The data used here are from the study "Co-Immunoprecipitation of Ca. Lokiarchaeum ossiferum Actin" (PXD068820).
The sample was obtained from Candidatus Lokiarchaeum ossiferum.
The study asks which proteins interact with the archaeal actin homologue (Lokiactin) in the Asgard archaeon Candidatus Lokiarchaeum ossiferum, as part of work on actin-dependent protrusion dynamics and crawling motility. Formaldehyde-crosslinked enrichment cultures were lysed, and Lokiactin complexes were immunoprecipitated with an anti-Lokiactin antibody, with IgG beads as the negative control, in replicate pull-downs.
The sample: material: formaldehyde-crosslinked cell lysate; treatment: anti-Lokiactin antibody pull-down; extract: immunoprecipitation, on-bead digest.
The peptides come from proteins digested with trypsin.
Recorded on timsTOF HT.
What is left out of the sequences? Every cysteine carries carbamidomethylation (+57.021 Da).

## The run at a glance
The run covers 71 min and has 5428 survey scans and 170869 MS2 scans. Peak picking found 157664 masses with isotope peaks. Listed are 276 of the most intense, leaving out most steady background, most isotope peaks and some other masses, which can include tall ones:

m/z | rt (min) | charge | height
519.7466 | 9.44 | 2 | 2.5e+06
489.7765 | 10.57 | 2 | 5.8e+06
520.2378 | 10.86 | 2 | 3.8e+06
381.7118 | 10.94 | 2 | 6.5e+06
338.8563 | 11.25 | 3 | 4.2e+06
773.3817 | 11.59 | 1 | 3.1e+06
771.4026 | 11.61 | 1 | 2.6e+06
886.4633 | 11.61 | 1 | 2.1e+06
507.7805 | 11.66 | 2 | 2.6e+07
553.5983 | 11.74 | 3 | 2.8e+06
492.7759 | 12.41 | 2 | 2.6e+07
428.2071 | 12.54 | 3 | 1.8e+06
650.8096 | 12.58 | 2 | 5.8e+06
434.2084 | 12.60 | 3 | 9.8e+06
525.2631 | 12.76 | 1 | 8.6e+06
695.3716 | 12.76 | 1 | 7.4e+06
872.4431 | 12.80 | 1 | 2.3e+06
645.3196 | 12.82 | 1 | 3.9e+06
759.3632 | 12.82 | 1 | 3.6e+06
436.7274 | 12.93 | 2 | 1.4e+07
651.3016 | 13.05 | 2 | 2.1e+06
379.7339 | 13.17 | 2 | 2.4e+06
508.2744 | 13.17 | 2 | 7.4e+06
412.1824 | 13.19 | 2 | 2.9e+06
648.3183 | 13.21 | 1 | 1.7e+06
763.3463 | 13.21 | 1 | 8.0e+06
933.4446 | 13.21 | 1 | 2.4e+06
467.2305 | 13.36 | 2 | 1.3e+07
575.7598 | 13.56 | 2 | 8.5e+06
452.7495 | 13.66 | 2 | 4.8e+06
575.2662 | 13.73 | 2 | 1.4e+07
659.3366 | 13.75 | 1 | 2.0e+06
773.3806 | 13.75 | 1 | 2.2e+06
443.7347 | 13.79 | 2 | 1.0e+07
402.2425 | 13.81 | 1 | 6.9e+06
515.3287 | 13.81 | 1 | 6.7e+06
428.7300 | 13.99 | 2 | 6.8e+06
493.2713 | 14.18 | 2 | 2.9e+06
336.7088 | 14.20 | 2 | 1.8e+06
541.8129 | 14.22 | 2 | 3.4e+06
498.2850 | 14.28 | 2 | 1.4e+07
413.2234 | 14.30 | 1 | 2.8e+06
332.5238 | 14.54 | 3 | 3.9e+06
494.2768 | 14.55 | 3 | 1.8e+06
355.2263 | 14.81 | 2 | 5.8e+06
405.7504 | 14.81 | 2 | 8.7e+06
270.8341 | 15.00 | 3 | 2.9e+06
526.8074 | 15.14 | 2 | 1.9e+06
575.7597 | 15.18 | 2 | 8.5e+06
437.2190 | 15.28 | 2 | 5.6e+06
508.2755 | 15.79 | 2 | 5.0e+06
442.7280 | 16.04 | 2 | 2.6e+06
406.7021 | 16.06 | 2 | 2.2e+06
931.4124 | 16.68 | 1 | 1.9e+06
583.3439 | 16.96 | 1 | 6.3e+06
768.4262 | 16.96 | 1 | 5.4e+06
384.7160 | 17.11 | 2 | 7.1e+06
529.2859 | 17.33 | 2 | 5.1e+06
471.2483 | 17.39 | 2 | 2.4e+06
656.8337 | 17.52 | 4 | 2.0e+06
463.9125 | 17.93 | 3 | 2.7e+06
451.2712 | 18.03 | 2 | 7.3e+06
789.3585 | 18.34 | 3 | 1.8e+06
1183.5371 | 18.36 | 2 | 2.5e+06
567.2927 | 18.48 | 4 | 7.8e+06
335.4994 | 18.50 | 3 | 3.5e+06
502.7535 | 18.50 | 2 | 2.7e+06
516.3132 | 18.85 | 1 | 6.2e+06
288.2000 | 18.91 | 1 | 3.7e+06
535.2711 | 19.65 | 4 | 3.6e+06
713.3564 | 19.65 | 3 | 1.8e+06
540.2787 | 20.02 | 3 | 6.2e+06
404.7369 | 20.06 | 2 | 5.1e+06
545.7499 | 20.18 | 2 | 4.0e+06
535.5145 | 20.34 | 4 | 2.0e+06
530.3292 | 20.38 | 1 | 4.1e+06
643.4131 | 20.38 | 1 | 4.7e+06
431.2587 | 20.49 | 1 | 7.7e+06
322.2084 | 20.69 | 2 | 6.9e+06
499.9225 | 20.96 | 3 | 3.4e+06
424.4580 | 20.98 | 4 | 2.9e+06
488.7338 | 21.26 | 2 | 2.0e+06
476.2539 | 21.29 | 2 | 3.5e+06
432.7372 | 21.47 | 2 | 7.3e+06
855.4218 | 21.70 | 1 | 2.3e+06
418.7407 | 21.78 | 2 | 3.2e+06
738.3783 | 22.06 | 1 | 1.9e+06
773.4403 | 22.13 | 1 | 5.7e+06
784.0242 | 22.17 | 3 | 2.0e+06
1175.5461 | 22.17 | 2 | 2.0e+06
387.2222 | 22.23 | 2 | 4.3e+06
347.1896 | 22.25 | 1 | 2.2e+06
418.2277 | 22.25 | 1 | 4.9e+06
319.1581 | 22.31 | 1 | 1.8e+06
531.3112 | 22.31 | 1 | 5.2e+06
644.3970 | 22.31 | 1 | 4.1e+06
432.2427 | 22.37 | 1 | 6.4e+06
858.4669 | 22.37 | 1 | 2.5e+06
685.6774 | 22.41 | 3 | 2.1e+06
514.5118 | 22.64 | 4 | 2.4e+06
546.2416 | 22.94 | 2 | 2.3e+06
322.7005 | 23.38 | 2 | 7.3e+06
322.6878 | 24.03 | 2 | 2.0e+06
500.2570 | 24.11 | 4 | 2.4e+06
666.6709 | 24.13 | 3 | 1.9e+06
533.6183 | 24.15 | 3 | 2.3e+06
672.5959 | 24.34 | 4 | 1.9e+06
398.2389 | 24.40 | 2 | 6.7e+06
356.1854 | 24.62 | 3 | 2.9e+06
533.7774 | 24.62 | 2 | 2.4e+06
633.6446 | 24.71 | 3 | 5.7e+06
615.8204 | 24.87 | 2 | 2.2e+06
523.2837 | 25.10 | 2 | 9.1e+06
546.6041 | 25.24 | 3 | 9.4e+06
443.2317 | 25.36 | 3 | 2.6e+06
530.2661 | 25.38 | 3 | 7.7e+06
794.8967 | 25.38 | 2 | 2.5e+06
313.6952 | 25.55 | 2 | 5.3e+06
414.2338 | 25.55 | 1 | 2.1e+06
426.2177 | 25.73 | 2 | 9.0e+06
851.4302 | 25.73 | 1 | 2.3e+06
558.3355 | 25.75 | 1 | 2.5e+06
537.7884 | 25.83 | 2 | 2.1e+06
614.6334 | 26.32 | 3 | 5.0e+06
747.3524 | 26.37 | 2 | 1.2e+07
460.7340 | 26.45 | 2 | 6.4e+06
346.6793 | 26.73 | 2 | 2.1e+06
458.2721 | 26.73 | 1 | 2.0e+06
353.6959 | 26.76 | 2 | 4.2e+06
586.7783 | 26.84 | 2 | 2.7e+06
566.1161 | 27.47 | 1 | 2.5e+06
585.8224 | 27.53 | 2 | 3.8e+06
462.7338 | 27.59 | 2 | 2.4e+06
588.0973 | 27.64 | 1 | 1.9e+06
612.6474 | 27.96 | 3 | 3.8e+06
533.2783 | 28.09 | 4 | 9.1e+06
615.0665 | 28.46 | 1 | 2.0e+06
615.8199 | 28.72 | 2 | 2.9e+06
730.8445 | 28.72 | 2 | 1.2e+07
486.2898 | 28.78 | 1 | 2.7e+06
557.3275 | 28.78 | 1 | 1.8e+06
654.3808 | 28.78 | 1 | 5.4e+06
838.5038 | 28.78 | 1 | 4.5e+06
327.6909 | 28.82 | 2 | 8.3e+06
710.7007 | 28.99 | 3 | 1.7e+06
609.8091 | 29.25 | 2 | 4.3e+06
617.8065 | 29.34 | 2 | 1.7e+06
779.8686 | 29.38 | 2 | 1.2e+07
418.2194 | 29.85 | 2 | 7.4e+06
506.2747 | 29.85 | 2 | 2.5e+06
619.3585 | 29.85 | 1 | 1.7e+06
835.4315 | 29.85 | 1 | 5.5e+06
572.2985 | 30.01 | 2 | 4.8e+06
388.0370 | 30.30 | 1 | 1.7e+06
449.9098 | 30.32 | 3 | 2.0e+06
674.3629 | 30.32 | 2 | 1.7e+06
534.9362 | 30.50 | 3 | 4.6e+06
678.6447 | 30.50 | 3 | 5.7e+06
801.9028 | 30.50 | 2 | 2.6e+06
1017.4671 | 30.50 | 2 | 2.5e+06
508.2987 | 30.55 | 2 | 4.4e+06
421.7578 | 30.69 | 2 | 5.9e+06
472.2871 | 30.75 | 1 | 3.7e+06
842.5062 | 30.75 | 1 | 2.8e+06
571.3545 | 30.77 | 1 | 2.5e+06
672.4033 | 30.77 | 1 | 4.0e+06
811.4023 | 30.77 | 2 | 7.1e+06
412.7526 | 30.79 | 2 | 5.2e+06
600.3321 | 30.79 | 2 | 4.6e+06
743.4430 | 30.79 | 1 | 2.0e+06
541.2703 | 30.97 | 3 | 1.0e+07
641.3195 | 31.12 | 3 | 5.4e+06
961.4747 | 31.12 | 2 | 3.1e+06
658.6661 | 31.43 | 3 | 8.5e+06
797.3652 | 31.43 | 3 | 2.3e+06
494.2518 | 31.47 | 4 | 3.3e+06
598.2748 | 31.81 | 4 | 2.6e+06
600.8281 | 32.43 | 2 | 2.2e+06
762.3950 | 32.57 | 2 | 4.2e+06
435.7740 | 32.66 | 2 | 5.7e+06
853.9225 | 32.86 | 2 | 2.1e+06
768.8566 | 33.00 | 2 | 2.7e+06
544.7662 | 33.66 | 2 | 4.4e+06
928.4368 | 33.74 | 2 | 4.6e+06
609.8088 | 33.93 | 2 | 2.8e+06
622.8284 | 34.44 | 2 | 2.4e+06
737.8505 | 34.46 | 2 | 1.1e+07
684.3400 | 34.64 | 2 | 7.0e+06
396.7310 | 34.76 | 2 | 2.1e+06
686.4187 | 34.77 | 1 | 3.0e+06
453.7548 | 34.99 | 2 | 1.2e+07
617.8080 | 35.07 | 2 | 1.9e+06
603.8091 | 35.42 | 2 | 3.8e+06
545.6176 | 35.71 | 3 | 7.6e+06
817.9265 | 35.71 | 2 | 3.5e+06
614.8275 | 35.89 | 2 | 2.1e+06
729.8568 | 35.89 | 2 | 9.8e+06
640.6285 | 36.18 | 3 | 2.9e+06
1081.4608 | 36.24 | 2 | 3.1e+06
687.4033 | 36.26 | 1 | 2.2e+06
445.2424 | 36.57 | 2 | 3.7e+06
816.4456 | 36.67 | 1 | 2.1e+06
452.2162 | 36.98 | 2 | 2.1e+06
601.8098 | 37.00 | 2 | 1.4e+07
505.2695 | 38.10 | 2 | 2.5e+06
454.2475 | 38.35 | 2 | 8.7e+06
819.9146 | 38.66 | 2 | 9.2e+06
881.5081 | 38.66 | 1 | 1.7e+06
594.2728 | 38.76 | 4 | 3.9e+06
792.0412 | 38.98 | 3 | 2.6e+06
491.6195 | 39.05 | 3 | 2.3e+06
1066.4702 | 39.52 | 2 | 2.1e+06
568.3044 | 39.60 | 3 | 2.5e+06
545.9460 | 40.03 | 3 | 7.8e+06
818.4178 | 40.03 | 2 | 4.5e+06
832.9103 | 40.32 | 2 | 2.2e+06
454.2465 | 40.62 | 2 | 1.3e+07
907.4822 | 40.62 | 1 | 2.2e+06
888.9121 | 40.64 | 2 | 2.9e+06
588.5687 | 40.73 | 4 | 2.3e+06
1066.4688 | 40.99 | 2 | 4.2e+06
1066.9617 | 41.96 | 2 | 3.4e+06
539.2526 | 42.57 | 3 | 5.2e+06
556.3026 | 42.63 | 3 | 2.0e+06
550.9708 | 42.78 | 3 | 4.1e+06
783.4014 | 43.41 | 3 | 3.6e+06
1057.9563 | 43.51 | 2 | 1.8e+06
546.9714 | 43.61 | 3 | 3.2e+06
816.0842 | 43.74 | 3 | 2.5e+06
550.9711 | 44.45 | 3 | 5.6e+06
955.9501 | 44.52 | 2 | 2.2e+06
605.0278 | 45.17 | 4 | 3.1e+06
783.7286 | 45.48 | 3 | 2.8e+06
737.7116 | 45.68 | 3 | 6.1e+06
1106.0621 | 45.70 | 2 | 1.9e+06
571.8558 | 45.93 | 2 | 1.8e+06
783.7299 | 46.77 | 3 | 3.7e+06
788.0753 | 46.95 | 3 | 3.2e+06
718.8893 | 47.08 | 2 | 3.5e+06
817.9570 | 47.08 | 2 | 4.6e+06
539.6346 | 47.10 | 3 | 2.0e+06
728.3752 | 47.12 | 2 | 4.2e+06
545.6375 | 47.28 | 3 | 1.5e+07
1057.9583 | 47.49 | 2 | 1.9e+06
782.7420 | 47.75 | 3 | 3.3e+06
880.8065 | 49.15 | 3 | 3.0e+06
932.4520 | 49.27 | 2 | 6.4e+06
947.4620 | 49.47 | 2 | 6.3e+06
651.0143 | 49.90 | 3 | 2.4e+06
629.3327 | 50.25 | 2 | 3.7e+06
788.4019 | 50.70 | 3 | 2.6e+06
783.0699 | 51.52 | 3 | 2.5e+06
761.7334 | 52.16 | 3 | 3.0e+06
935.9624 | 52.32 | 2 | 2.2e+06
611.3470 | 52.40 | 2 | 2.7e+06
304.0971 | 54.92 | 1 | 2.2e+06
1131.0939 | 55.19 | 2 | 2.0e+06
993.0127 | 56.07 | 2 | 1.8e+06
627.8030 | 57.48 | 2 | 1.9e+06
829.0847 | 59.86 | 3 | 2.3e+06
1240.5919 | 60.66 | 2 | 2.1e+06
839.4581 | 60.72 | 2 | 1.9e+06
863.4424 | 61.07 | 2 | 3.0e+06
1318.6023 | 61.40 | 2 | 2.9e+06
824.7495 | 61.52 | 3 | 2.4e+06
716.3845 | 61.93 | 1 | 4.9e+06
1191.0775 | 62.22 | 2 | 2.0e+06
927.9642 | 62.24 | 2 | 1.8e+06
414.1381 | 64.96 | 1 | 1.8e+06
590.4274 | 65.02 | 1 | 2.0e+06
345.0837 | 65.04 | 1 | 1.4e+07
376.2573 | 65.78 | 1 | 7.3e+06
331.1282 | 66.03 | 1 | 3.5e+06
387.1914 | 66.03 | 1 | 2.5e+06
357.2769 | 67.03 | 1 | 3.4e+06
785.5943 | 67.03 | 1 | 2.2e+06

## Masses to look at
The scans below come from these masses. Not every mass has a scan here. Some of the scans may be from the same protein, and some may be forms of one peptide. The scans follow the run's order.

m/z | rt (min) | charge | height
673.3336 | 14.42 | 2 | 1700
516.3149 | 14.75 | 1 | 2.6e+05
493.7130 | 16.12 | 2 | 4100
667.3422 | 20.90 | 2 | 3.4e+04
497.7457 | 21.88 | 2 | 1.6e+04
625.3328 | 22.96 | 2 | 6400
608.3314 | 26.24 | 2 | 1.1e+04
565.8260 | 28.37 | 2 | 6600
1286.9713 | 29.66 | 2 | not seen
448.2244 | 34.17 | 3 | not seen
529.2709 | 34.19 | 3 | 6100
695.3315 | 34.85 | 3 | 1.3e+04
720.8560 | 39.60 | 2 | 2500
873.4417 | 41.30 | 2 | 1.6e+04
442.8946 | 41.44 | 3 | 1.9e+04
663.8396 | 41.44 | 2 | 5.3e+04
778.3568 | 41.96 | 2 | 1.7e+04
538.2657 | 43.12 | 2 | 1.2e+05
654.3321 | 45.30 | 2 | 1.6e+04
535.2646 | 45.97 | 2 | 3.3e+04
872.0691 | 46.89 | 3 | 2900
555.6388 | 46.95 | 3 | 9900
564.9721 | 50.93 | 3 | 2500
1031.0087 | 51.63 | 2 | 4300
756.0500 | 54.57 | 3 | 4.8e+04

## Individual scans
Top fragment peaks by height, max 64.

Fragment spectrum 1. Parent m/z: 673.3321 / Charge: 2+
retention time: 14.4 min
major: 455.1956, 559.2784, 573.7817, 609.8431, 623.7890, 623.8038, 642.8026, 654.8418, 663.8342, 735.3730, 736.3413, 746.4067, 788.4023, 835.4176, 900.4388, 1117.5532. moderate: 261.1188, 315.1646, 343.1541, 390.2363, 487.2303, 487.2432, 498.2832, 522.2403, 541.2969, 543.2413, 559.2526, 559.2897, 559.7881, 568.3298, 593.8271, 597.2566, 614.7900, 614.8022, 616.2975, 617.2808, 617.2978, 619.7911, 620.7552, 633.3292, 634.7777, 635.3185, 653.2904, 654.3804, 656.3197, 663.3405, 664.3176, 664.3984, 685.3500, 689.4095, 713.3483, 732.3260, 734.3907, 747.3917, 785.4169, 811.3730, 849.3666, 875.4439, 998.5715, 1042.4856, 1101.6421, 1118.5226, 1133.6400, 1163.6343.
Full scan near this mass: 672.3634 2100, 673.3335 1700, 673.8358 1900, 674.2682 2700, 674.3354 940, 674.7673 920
Peptide: VEGGQEIDQDKK
Est. probability: 0.98
From: VWA domain-containing protein (NEF87_000413, A0ABY6HKT9)
Assignments:
* 390.2363 = y3
* 559.2784 = y10++
* 614.7900 = y11-H2O++
* 616.2975 = y5-NH3
* 623.8038 = y11++
* 633.3292 = y5
* 685.3500 = a7
* 713.3483 = b7
* 746.4067 = y6
* 875.4439 = y7
* 1117.5532 = y10

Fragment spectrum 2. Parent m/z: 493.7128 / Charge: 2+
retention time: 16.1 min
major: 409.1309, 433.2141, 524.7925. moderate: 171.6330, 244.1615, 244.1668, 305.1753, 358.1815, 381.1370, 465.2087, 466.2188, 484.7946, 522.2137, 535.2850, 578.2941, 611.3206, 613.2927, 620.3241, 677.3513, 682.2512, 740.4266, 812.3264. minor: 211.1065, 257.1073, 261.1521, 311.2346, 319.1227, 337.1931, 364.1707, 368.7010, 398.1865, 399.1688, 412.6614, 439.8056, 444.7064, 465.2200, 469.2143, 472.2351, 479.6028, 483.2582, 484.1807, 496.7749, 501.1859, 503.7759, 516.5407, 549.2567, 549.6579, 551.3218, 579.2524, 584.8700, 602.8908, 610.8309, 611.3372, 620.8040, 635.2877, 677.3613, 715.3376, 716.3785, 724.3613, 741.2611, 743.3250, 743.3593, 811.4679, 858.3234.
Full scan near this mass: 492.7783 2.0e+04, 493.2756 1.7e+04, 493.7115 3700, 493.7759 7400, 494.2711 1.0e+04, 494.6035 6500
Peptide: Q[-17.0265]CHICGTK
Est. probability: 0.90
From: Phospholipase D-like domain-containing protein (NEF87_000212, A0ABY6HNF3)
Assignments:
* 358.1815 = y6++
* 381.1370 = a3
* 409.1309 = b3
* 465.2087 = y4
* 522.2137 = b4
* 578.2941 = y5
* 682.2512 = b5

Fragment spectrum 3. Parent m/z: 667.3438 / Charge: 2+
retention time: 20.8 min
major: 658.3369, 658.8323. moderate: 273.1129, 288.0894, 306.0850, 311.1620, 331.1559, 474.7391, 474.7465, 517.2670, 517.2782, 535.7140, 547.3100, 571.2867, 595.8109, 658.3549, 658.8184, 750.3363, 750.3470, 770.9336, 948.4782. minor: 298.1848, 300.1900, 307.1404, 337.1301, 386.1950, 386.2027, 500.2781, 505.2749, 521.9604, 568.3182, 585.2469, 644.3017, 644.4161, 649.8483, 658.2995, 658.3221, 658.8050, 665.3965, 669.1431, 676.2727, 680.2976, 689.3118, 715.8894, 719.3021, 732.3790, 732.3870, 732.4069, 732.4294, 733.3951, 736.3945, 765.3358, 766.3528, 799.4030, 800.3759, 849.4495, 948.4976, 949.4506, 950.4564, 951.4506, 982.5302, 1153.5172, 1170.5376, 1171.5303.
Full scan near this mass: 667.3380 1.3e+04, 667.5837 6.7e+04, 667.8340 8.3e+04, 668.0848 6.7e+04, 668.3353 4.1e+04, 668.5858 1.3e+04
Peptide: QSGITDSKPLCK
Est. probability: 0.90
From: Phospholipase D-like domain-containing protein (NEF87_000212, A0ABY6HNF3)
Assignments:
* 307.1404 = y2
* 386.2027 = b4
* 474.7465 = y8++
* 505.2749 = b10-H2O++
* 517.2782 = y4
* 585.2469 = b6-NH3
* 658.3369 = parent-H2O++
* 658.8323 = parent-NH3++
* 689.3118 = b7
* 732.4069 = y6
* 799.4030 = b8-H2O
* 800.3759 = b8-NH3
* 948.4782 = y8
* 1170.5376 = b11-NH3

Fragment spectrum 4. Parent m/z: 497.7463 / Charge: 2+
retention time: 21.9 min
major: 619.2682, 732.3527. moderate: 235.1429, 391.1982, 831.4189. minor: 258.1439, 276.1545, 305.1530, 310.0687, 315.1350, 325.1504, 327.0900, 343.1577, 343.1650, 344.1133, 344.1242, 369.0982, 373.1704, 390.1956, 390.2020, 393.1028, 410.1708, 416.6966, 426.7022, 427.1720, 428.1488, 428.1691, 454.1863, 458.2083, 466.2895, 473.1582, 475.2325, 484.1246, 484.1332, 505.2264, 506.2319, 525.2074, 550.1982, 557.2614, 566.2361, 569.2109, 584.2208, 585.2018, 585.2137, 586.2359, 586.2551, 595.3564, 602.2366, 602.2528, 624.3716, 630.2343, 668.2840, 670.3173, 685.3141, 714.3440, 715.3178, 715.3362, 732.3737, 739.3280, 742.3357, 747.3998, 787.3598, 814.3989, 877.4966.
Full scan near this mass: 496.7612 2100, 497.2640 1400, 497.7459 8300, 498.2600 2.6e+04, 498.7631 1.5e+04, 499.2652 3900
Peptide: YVLNDNEK
Est. probability: 0.99
From: Phospholipase D-like domain-containing protein (NEF87_000212, A0ABY6HNF3)
Assignments:
* 235.1429 = a2
* 258.1439 = y2-H2O
* 276.1545 = y2
* 373.1704 = y3-NH3
* 390.1956 = y3
* 505.2264 = y4
* 602.2366 = y5-NH3
* 619.2682 = y5
* 714.3440 = y6-H2O
* 715.3178 = y6-NH3
* 732.3527 = y6
* 814.3989 = y7-NH3
* 831.4189 = y7

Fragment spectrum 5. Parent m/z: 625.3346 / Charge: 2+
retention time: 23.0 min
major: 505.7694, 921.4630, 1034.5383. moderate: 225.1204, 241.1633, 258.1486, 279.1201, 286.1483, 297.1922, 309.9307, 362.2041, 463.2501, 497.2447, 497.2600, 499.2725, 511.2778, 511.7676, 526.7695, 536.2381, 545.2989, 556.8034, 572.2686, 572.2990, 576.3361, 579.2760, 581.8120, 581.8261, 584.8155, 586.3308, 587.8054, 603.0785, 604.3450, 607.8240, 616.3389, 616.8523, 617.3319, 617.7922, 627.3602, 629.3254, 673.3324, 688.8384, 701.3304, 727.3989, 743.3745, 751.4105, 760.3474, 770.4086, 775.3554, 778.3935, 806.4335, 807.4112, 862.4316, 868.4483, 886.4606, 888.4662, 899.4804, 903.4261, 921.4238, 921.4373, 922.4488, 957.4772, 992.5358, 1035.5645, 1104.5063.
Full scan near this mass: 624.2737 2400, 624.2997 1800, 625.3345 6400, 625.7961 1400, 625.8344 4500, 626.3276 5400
Peptide: SKLDETLTSQK
Est. probability: 0.99
From: Chromosome partition protein Smc (NEF87_002888, A0ABY6HSX0)
Assignments:
* 258.1486 = y2-NH3
* 362.2041 = y3
* 463.2501 = y4
* 576.3361 = y5
* 581.8261 = y10++
* 616.3389 = parent-H2O++
* 806.4335 = y7
* 888.4662 = b8
* 903.4261 = y8-H2O
* 921.4630 = y8
* 957.4772 = b9-H2O
* 1034.5383 = y9

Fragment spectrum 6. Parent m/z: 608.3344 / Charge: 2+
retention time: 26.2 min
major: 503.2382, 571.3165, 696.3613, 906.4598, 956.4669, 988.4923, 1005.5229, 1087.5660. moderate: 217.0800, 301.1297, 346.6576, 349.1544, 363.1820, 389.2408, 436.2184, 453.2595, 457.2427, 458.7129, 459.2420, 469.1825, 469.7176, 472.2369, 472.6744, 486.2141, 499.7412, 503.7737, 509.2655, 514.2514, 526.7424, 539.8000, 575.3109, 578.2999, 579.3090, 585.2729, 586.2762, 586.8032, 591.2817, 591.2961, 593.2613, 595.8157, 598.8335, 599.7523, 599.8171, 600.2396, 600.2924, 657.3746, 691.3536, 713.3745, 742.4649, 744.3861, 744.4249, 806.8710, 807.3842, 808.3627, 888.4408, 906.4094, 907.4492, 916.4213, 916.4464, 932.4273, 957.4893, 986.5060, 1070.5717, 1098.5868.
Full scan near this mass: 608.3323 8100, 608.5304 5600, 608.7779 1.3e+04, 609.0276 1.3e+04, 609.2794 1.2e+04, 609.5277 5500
Peptide: KVEDQINELK
Est. probability: 0.99
From: Chromosome partition protein Smc (NEF87_002888, A0ABY6HSX0)
Assignments:
* 389.2408 = y3
* 472.2369 = b4
* 599.8171 = parent-NH3++
* 600.2924 = b5
* 696.3613 = b6-NH3
* 713.3745 = b6
* 744.4249 = y6
* 956.4669 = b8
* 988.4923 = y8
* 1087.5660 = y9

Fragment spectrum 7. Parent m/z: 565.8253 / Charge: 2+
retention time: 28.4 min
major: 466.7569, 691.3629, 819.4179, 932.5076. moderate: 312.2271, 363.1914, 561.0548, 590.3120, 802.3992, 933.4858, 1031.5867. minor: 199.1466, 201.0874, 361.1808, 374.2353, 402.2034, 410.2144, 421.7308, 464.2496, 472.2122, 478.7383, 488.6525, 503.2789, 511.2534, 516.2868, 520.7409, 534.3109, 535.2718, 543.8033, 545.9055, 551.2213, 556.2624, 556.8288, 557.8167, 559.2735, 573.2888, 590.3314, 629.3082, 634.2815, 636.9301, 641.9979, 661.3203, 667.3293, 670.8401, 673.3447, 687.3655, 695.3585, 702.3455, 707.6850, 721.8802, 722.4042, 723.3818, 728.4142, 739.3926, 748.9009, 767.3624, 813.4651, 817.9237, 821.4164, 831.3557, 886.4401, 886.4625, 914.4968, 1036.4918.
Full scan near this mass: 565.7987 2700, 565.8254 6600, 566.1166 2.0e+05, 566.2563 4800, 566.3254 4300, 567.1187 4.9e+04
Peptide: VVIQTSEINK
Est. probability: 0.99
From: Chromosome partition protein Smc (NEF87_002810, A0ABY6HSP0)
Assignments:
* 199.1466 = b2
* 312.2271 = b3
* 374.2353 = y3
* 410.2144 = y7++
* 466.7569 = y8++
* 503.2789 = y4
* 516.2868 = y9++
* 556.8288 = parent-H2O++
* 573.2888 = y5-NH3
* 590.3120 = y5
* 673.3447 = y6-H2O
* 691.3629 = y6
* 739.3926 = b7-H2O
* 802.3992 = y7-NH3
* 819.4179 = y7
* 914.4968 = y8-H2O
* 932.5076 = y8
* 1031.5867 = y9

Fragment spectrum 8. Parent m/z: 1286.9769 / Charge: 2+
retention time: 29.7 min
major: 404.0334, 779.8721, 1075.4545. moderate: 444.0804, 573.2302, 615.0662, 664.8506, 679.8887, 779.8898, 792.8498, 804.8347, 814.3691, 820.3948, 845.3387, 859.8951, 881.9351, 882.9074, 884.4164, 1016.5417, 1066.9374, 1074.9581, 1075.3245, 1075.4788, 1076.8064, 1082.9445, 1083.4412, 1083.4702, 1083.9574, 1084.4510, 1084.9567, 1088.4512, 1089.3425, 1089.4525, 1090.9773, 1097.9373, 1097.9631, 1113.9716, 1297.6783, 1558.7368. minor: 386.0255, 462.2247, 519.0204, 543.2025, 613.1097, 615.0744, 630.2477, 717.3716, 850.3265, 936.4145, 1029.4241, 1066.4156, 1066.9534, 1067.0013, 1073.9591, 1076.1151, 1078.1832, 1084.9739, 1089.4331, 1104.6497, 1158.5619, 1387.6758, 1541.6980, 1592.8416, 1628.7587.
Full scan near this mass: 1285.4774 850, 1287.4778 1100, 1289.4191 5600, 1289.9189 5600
Peptide: no confident match

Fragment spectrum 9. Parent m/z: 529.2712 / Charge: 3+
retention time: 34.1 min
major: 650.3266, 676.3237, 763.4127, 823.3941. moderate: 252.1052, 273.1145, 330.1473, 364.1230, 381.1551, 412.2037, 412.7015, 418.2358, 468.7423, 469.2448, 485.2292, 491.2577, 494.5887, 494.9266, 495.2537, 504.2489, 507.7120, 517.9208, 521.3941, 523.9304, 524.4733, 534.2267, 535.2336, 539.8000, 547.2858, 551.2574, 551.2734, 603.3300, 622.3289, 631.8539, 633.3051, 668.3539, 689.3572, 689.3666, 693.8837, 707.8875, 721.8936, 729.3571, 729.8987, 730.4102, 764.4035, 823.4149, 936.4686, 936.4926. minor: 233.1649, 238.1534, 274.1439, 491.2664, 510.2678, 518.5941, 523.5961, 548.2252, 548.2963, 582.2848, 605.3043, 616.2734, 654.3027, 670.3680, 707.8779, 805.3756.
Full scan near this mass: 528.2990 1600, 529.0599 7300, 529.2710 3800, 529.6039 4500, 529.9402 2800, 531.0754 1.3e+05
Peptide: NHEIGVLFEERDK
Est. probability: 0.99
From: Phospholipase D-like domain-containing protein (NEF87_000212, A0ABY6HNF3)
Assignments:
* 252.1052 = b2
* 274.1439 = y4++
* 330.1473 = y5-NH3++
* 364.1230 = b3-NH3
* 381.1551 = b3
* 412.2037 = y6++
* 418.2358 = y3
* 468.7423 = y7++
* 491.2577 = y12+++
* 523.5961 = parent-NH3+++
* 534.2267 = b5-NH3
* 547.2858 = y4
* 551.2574 = b5
* 603.3300 = y10++
* 622.3289 = a6
* 633.3051 = b6-NH3
* 650.3266 = b6
* 676.3237 = y5
* 763.4127 = b7
* 805.3756 = y6-H2O
* 823.3941 = y6
* 936.4686 = y7

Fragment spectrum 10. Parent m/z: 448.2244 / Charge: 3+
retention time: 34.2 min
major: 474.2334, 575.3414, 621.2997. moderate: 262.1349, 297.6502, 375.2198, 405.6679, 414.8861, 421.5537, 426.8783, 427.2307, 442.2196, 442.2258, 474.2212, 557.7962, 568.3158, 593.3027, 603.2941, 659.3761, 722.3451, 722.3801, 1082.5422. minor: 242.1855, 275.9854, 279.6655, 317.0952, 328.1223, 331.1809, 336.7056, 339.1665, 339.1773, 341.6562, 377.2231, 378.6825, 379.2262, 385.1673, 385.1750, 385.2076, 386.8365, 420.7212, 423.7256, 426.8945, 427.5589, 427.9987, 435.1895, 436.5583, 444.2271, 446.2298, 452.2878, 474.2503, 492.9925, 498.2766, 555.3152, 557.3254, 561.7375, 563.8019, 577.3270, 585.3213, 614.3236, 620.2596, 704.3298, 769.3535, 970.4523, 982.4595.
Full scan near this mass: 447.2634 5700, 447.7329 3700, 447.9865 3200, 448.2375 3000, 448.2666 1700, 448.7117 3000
Peptide: TRSEFM[+15.9949]SLIKD
Est. probability: 0.99
From: GTP cyclohydrolase 1 (folE, A0ABY6HWY0)
Assignments:
* 242.1855 = int. IK
* 262.1349 = y2
* 279.6655 = y5-NH3++
* 375.2198 = y3
* 426.8945 = parent-CH4SO+++
* 427.2307 = parent-CH4SO+++ 13C
* 442.2258 = parent-H2O+++
* 474.2334 = b4
* 557.3254 = y5-H2O
* 575.3414 = y5
* 593.3027 = a5
* 603.2941 = b5-H2O
* 621.2997 = b5
* 722.3801 = y6

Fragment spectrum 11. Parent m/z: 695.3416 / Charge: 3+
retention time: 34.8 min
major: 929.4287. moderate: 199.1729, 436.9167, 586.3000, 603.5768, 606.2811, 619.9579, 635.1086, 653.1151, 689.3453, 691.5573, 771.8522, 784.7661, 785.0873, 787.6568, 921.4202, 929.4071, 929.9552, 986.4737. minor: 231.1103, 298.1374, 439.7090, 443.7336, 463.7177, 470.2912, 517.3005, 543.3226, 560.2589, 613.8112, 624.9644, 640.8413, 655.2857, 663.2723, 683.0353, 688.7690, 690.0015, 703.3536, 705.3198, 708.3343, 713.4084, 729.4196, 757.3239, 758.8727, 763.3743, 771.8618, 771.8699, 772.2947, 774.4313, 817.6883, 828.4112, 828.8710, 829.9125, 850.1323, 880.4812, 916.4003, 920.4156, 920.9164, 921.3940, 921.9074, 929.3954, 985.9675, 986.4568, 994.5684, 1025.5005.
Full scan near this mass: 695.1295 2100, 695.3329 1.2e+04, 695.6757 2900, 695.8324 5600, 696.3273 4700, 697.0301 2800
Peptide: LISDIETLNHENEEAQTK
Est. probability: 0.60
From: Chromosome partition protein Smc (NEF87_002888, A0ABY6HSX0), if the peptide is right
Assignments:
* 619.9579 = y16+++
* 689.3453 = parent-H2O+++
* 771.8522 = y13++
* 828.4112 = y14++
* 920.4156 = y16-H2O++
* 920.9164 = y16-NH3++
* 921.4202 = y16-NH3++ 13C
* 929.4287 = y16++
* 985.9675 = y17++
* 986.4737 = y17++ 13C

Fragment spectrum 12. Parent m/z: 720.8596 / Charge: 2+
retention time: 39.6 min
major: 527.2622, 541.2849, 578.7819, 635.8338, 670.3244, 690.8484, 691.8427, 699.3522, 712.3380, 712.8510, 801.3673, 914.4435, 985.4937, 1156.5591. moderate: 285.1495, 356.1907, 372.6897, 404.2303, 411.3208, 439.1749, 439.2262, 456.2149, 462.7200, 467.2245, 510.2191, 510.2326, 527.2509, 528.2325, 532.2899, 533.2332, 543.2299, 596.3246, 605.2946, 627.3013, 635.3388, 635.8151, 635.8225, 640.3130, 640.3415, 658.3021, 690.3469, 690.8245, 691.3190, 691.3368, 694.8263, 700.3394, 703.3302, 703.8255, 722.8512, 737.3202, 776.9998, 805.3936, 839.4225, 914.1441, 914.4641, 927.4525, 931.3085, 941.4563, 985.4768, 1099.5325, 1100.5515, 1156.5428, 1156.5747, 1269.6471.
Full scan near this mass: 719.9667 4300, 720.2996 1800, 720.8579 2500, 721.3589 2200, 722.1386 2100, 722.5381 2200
Peptide: [+43.0058]-QIGNAIMEHTGAR
Est. probability: 0.90
From: GTP cyclohydrolase 1 (folE, A0ABY6HWY0)
Assignments:
* 356.1907 = int. IGNA
* 404.2303 = y4
* 456.2149 = b4
* 510.2326 = b5-NH3
* 527.2622 = b5
* 541.2849 = y5
* 578.7819 = y11++
* 640.3415 = b6
* 670.3244 = y6
* 712.3380 = parent-NH3++
* 801.3673 = y7
* 914.4435 = y8
* 985.4937 = y9
* 1099.5325 = y10
* 1156.5591 = y11
* 1269.6471 = y12

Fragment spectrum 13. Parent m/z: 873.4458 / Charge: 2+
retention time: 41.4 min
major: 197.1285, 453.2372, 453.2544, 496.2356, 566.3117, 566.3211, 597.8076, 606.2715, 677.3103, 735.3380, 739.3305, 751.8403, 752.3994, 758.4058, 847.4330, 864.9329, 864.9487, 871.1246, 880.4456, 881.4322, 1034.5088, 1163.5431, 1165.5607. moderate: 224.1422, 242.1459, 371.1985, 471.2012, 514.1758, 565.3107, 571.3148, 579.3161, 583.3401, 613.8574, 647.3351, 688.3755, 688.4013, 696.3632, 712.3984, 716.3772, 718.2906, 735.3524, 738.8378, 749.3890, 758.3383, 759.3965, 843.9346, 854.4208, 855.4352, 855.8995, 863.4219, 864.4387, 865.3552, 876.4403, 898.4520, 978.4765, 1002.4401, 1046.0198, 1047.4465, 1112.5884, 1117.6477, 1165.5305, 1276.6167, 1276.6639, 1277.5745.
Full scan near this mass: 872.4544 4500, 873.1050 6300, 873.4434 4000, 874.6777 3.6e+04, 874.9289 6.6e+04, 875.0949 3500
Peptide: QIEVLEGEITTQEEK
Est. probability: 0.99
From: Chromosome partition protein Smc (NEF87_002888, A0ABY6HSX0)
Assignments:
* 224.1422 = b2-H2O
* 242.1459 = b2
* 371.1985 = b3
* 453.2372 = b4-NH3
* 566.3211 = b5-NH3
* 583.3401 = b5
* 712.3984 = b6
* 735.3524 = y6
* 864.4387 = parent-H2O++
* 864.9329 = parent-NH3++
* 880.4456 = b8-H2O
* 881.4322 = b8-NH3
* 898.4520 = b8
* 1034.5088 = y9
* 1112.5884 = b10
* 1163.5431 = y10
* 1276.6167 = y11

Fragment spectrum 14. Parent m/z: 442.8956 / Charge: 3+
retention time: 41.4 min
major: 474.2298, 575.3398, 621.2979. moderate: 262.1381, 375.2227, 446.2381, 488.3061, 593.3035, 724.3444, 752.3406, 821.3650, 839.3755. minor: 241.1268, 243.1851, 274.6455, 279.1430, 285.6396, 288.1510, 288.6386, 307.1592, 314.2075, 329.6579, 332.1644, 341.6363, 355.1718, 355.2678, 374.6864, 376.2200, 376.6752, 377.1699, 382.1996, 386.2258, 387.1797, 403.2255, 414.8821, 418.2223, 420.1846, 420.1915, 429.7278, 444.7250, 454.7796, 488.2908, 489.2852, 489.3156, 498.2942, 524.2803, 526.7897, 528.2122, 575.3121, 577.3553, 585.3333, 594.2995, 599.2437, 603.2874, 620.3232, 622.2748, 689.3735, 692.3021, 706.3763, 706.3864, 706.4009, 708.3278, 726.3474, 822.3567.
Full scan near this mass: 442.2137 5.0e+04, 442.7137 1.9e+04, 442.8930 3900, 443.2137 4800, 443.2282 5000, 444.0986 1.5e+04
Relative to scan 10, the neutral mass is about 15.99 Da lighter. Shared peaks include that scan's b4, b5, y2, y3 and y5.
Peptide: TRSEFMSLIKD
Est. probability: 0.99
From: GTP cyclohydrolase 1 (folE, A0ABY6HWY0)
Assignments:
* 241.1268 = b2-NH3
* 262.1381 = y2
* 314.2075 = int. SLI
* 332.1644 = int. MSL
* 355.2678 = int. LIK
* 375.2227 = y3
* 376.6752 = b6++
* 418.2223 = y7-H2O++
* 420.1915 = b7++
* 446.2381 = a4
* 474.2298 = b4
* 488.3061 = y4
* 575.3398 = y5
* 593.3035 = a5
* 603.2874 = b5-H2O
* 621.2979 = b5
* 706.3763 = y6
* 724.3444 = a6
* 752.3406 = b6
* 821.3650 = b7-H2O
* 822.3567 = b7-NH3
* 839.3755 = b7

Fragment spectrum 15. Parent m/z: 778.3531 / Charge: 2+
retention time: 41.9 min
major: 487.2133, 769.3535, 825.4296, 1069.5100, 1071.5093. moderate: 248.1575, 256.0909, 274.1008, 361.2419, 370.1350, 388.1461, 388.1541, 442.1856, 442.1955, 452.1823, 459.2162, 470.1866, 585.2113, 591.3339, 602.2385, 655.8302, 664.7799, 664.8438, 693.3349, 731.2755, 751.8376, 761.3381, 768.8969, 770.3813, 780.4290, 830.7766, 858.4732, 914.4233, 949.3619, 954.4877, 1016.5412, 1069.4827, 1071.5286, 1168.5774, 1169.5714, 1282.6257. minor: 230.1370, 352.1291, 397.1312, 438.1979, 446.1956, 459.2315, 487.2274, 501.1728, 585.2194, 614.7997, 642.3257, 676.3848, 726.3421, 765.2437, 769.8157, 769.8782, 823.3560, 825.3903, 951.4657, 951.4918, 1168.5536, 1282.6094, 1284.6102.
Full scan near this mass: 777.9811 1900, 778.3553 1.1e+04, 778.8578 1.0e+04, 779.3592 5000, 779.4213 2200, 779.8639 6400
Peptide: DGTNVDESFTELTK
Est. probability: 0.99
From: GTP-binding protein (NEF87_004396, A0ABY6HXM2)
Assignments:
* 248.1575 = y2
* 256.0909 = b3-H2O
* 274.1008 = b3
* 361.2419 = y3
* 370.1350 = b4-H2O
* 388.1461 = b4
* 459.2162 = a5
* 470.1866 = b5-NH3
* 487.2133 = b5
* 585.2113 = b6-NH3
* 591.3339 = y5
* 602.2385 = b6
* 731.2755 = b7
* 769.3535 = parent-H2O++
* 825.4296 = y7
* 954.4877 = y8
* 1069.5100 = y9
* 1168.5774 = y10
* 1282.6094 = y11

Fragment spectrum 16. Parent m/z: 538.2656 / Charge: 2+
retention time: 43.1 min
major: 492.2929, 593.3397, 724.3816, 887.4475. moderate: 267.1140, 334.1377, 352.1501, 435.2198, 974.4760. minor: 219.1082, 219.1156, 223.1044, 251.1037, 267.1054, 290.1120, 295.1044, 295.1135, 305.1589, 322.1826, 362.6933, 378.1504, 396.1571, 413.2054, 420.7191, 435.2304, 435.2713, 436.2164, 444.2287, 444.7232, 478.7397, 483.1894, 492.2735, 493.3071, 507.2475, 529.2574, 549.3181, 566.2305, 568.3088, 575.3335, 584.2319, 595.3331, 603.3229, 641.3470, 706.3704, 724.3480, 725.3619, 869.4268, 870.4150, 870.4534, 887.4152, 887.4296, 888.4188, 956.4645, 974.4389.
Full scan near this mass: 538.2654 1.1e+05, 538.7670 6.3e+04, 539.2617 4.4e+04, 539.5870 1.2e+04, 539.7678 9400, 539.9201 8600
Peptide: TSYMTGIFR
Est. probability: 0.99
From: GTP cyclohydrolase 1 (folE, A0ABY6HWY0)
Assignments:
* 251.1037 = int. SY
* 267.1140 = int. YM-CO
* 295.1135 = int. YM
* 305.1589 = y2-NH3
* 334.1377 = b3-H2O
* 352.1501 = b3
* 362.6933 = y6++
* 378.1504 = int. YMT-H2O
* 396.1571 = int. YMT
* 435.2198 = y7-H2O++
* 435.2713 = y3
* 444.2287 = y7++
* 478.7397 = y8-H2O++
* 483.1894 = b4
* 492.2929 = y4
* 529.2574 = parent-H2O++
* 566.2305 = b5-H2O
* 575.3335 = y5-H2O
* 584.2319 = b5
* 593.3397 = y5
* 706.3704 = y6-H2O
* 724.3816 = y6
* 869.4268 = y7-H2O
* 870.4150 = y7-NH3
* 887.4475 = y7
* 956.4645 = y8-H2O
* 974.4760 = y8

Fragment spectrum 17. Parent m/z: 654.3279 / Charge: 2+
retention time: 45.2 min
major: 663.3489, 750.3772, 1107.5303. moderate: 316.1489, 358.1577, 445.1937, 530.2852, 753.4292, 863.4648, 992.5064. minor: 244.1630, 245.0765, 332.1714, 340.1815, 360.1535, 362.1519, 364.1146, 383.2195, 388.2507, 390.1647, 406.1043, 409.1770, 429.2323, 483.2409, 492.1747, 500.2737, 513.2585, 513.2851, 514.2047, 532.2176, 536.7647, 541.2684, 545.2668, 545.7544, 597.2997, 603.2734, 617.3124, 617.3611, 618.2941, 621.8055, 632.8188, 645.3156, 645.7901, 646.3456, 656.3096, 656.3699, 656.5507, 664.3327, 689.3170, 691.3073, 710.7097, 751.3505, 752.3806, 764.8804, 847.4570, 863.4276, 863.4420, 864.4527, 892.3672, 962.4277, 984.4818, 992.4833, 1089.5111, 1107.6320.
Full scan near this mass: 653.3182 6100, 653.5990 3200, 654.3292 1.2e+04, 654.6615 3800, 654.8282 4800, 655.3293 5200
Peptide: SLDELSPYLDR
Est. probability: 0.99
From: Phospholipase D-like domain-containing protein (NEF87_000212, A0ABY6HNF3)
Assignments:
* 245.0765 = int. DE
* 316.1489 = b3
* 332.1714 = y5++
* 445.1937 = b4
* 545.2668 = y9-H2O++
* 545.7544 = y9-NH3++
* 617.3124 = a6
* 645.3156 = b6
* 663.3489 = y5
* 750.3772 = y6
* 863.4648 = y7
* 992.5064 = y8
* 1089.5111 = y9-H2O
* 1107.5303 = y9

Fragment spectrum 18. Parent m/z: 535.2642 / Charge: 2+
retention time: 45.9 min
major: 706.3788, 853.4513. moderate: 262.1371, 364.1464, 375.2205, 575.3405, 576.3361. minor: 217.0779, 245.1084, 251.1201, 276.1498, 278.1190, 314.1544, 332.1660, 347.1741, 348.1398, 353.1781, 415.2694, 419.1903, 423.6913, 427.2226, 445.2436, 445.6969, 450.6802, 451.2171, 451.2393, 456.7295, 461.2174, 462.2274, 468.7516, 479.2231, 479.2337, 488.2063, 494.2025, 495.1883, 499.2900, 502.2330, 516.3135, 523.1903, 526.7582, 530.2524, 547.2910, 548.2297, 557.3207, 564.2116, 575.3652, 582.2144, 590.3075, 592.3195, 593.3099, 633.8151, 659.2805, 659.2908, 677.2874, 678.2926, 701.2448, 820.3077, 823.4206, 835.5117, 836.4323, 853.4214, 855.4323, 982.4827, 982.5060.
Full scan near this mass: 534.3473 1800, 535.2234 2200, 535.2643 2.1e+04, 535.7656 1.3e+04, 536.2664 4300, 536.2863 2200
Relative to scan 14, the neutral mass is about 257.15 Da lighter. The peaks in common include that scan's y2, y3, y5 and y6. Moved by the same mass: that scan's b4 to 217.0779 (b2 here), b5 to 364.1464 (b3 here), b6 to 495.1883 (b4 here), b7 to 582.2144 (b5 here).
Peptide: SEFMSLIKD
Est. probability: 0.99
From: GTP cyclohydrolase 1 (folE, A0ABY6HWY0)
Assignments:
* 217.0779 = b2
* 245.1084 = y2-NH3
* 262.1371 = y2
* 364.1464 = b3
* 375.2205 = y3
* 427.2226 = y7++
* 445.2436 = int. MSLI
* 468.7516 = b8++
* 495.1883 = b4
* 526.7582 = parent-NH3++
* 557.3207 = y5-H2O
* 564.2116 = b5-H2O
* 575.3405 = y5
* 582.2144 = b5
* 677.2874 = b6-H2O
* 706.3788 = y6
* 836.4323 = y7-NH3
* 853.4513 = y7
* 982.4827 = y8

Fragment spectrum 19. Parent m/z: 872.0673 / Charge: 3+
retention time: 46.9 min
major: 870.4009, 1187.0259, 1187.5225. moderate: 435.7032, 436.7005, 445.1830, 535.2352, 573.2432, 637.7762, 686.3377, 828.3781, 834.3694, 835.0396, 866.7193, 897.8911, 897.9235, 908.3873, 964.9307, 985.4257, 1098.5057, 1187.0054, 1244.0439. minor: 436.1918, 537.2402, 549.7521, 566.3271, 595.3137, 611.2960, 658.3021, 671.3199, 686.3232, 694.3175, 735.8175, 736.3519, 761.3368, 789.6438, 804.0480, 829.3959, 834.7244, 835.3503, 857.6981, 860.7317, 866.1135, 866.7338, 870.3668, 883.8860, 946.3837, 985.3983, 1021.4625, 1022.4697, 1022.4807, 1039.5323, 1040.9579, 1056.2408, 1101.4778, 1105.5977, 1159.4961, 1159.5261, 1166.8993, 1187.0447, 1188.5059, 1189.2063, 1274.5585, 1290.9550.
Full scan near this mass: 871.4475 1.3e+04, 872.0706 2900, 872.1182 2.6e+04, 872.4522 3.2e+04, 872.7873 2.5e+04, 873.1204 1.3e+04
Peptide: IQGNCIICGEEIELDPTHPMCK
Est. probability: 0.99
From: Phospholipase D-like domain-containing protein (NEF87_000212, A0ABY6HNF3)
Assignments:
* 435.7032 = y7++
* 445.1830 = int. GNCI
* 535.2352 = y4
* 549.7521 = y9++
* 573.2432 = b5
* 686.3232 = b6
* 828.3781 = y14++
* 834.3694 = y21+++
* 870.4009 = y7
* 908.3873 = y15++
* 964.9307 = y16++
* 985.4257 = y8
* 1021.4625 = y17++
* 1098.5057 = y9
* 1101.4778 = y18++
* 1187.0259 = y20++
* 1187.5225 = y20++ 13C
* 1274.5585 = b11

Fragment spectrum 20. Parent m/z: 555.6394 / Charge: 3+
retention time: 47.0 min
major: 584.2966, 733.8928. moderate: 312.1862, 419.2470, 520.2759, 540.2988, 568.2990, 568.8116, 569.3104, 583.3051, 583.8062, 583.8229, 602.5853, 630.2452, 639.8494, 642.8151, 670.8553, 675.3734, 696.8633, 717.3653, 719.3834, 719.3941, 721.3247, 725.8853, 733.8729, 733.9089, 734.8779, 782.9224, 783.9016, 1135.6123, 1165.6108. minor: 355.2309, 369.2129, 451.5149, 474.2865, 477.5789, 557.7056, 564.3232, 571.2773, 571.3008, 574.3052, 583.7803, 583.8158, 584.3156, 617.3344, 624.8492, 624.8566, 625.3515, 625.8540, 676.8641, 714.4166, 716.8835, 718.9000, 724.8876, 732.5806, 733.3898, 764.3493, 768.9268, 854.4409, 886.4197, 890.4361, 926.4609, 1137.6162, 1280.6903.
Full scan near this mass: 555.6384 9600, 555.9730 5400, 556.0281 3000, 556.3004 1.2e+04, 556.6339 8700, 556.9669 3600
Peptide: VVSTLPITHQDWLR
Est. probability: 0.90
Assignments:
* 369.2129 = b4-H2O
* 474.2865 = y3
* 571.3008 = y4-H2O
* 574.3052 = y9-H2O++
* 583.3051 = y9++
* 583.8062 = y9++ 13C
* 639.8494 = y10++
* 717.3653 = y5
* 724.8876 = y12-H2O++
* 733.8928 = y12++
* 854.4409 = y6
* 1165.6108 = y9

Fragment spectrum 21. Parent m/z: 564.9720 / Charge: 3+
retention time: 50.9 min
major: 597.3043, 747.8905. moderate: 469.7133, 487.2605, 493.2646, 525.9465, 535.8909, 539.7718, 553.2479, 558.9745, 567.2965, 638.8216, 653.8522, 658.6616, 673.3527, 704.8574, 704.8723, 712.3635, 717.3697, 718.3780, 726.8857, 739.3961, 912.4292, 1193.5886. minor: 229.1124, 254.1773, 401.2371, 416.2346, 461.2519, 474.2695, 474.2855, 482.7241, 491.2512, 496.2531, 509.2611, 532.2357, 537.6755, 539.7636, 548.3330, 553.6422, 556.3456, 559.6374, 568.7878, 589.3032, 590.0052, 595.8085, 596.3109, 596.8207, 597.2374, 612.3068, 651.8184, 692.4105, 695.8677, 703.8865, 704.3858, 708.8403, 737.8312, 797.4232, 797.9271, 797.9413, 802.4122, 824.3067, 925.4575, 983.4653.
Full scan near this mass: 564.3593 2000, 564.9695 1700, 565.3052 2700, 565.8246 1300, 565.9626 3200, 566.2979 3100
Against scan 20, this peptide measures about 28.00 Da heavier. Shared peaks include scan 20's y3 and y5. Shifted by that mass, divided by the ion's charge: scan 20's y9 to 1193.5886, y9++ to 597.3043, y10++ to 653.8522, y12++ to 747.8905.
Peptide: VVSTLPIT[+27.9949]HQDWLR
Est. probability: 0.85
Assignments:
* 401.2371 = int. VSTL
* 474.2855 = y3
* 539.7718 = y8-H2O++
* 558.9745 = parent-H2O+++
* 589.3032 = y4
* 597.3043 = y9++
* 653.8522 = y10++
* 695.8677 = y11-NH3++
* 704.3858 = y11++
* 717.3697 = y5
* 747.8905 = y12++
* 797.4232 = y13++
* 797.9271 = y13++ 13C
* 983.4653 = y7
* 1193.5886 = y9

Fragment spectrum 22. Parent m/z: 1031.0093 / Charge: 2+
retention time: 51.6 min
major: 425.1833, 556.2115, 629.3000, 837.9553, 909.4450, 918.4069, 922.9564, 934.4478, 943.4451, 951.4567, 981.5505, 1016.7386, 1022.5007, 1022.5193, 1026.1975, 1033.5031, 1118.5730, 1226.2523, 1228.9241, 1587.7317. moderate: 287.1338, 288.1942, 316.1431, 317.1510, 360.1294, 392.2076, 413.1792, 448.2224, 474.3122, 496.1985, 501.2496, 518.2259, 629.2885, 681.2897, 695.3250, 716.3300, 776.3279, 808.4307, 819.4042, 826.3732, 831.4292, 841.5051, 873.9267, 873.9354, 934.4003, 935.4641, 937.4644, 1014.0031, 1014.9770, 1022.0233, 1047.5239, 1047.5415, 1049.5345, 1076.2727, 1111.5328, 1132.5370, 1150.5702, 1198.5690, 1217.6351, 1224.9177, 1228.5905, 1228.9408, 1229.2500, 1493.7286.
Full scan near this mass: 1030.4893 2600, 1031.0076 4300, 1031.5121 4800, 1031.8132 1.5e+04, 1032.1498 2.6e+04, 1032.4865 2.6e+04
Peptide: SDIQNASQVAIDESESVLR
Est. probability: 0.90
From: Chromosome partition protein Smc (NEF87_002888, A0ABY6HSX0)
Assignments:
* 287.1338 = int. ASQ
* 474.3122 = y4
* 629.2885 = b6
* 716.3300 = b7
* 826.3732 = b8-H2O
* 934.4478 = y8
* 943.4451 = b9
* 1022.0233 = parent-H2O++
* 1022.5007 = parent-NH3++
* 1022.5193 = parent-H2O++ 13C
* 1047.5239 = y9
* 1118.5730 = y10
* 1217.6351 = y11
* 1587.7317 = b15

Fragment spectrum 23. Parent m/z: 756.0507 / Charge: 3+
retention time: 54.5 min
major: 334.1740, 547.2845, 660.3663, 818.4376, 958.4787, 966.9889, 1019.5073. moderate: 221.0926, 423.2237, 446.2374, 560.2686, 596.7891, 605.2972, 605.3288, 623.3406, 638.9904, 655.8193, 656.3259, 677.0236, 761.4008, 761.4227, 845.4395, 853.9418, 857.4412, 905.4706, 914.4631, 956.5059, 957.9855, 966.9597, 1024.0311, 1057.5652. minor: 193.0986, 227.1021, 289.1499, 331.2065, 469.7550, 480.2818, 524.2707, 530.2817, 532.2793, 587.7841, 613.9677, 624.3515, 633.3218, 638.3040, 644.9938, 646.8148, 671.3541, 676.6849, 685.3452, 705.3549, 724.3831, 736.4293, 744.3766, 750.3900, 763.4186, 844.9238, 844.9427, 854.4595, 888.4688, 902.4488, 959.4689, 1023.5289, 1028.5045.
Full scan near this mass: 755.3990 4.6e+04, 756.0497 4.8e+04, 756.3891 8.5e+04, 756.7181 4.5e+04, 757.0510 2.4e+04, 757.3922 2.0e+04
Peptide: VFSNVFQQLSPGGSAKMILEN
Est. probability: 0.25
From: Chromosome partition protein Smc (NEF87_002888, A0ABY6HSX0), if the peptide is right
Assignments:
* 334.1740 = b3
* 547.2845 = b5
* 644.9938 = y18+++
* 818.4376 = y7
* 905.4706 = y8
* 957.9855 = y18-H2O++
* 958.4787 = y18-NH3++
* 966.9889 = y18++
* 1019.5073 = y10

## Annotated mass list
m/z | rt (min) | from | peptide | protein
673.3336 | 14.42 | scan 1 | VEGGQEIDQDKK | VWA domain-containing protein (A0ABY6HKT9)
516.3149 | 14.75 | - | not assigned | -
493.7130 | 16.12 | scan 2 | Q[-17.0265]CHICGTK | Phospholipase D-like domain-containing protein (A0ABY6HNF3)
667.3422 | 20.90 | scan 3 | QSGITDSKPLCK | Phospholipase D-like domain-containing protein (A0ABY6HNF3)
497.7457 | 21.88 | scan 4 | YVLNDNEK | Phospholipase D-like domain-containing protein (A0ABY6HNF3)
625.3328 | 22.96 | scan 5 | SKLDETLTSQK | Chromosome partition protein Smc (A0ABY6HSX0)
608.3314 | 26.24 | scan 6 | KVEDQINELK | Chromosome partition protein Smc (A0ABY6HSX0)
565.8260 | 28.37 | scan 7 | VVIQTSEINK | Chromosome partition protein Smc (A0ABY6HSP0)
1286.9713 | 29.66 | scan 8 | not assigned | -
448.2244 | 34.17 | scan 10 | TRSEFM[+15.9949]SLIKD | folE
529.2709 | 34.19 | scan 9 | NHEIGVLFEERDK | Phospholipase D-like domain-containing protein (A0ABY6HNF3)
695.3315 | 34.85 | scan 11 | LISDIETLNHENEEAQTK (uncertain) | Chromosome partition protein Smc (A0ABY6HSX0), if the peptide is right
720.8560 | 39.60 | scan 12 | [+43.0058]-QIGNAIMEHTGAR | folE
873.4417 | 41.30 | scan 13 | QIEVLEGEITTQEEK | Chromosome partition protein Smc (A0ABY6HSX0)
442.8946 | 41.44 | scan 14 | TRSEFMSLIKD | folE
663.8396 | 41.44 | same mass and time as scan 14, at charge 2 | TRSEFMSLIKD | folE
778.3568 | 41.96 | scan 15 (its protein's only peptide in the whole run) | DGTNVDESFTELTK | GTP-binding protein (A0ABY6HXM2) (rests on one peptide)
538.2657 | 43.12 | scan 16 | TSYMTGIFR | folE
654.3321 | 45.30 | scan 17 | SLDELSPYLDR | Phospholipase D-like domain-containing protein (A0ABY6HNF3)
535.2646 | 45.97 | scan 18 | SEFMSLIKD | folE
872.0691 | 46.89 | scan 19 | IQGNCIICGEEIELDPTHPMCK | Phospholipase D-like domain-containing protein (A0ABY6HNF3)
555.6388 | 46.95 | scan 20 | VVSTLPITHQDWLR | -
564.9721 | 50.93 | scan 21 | VVSTLPIT[+27.9949]HQDWLR | -
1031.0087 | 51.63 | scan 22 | SDIQNASQVAIDESESVLR | Chromosome partition protein Smc (A0ABY6HSX0)
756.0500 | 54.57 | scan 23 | VFSNVFQQLSPGGSAKMILEN (only a guess) | Chromosome partition protein Smc (A0ABY6HSX0), if the peptide is right

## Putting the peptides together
- Scans 2, 3, 4, 9, 17 and 19: 6 peptides of Phospholipase D-like domain-containing protein (NEF87_000212, A0ABY6HNF3). These scans cover residues 47-54, 73-83, 118-130, 238-259 and 276-295 of its 301 residues.
- Scans 5, 6, 13 and 22: 4 peptides of Chromosome partition protein Smc (NEF87_002888, A0ABY6HSX0). These scans cover residues 304-314, 548-557, 716-734 and 1077-1091 of its 1505 residues. Scans 11 and 23 may belong here too.
- Scans 10, 12, 14, 16 and 18: 4 peptides of GTP cyclohydrolase 1 (folE, A0ABY6HWY0). These scans cover residues 118-130, 157-165 and 170-180 of its 180 residues.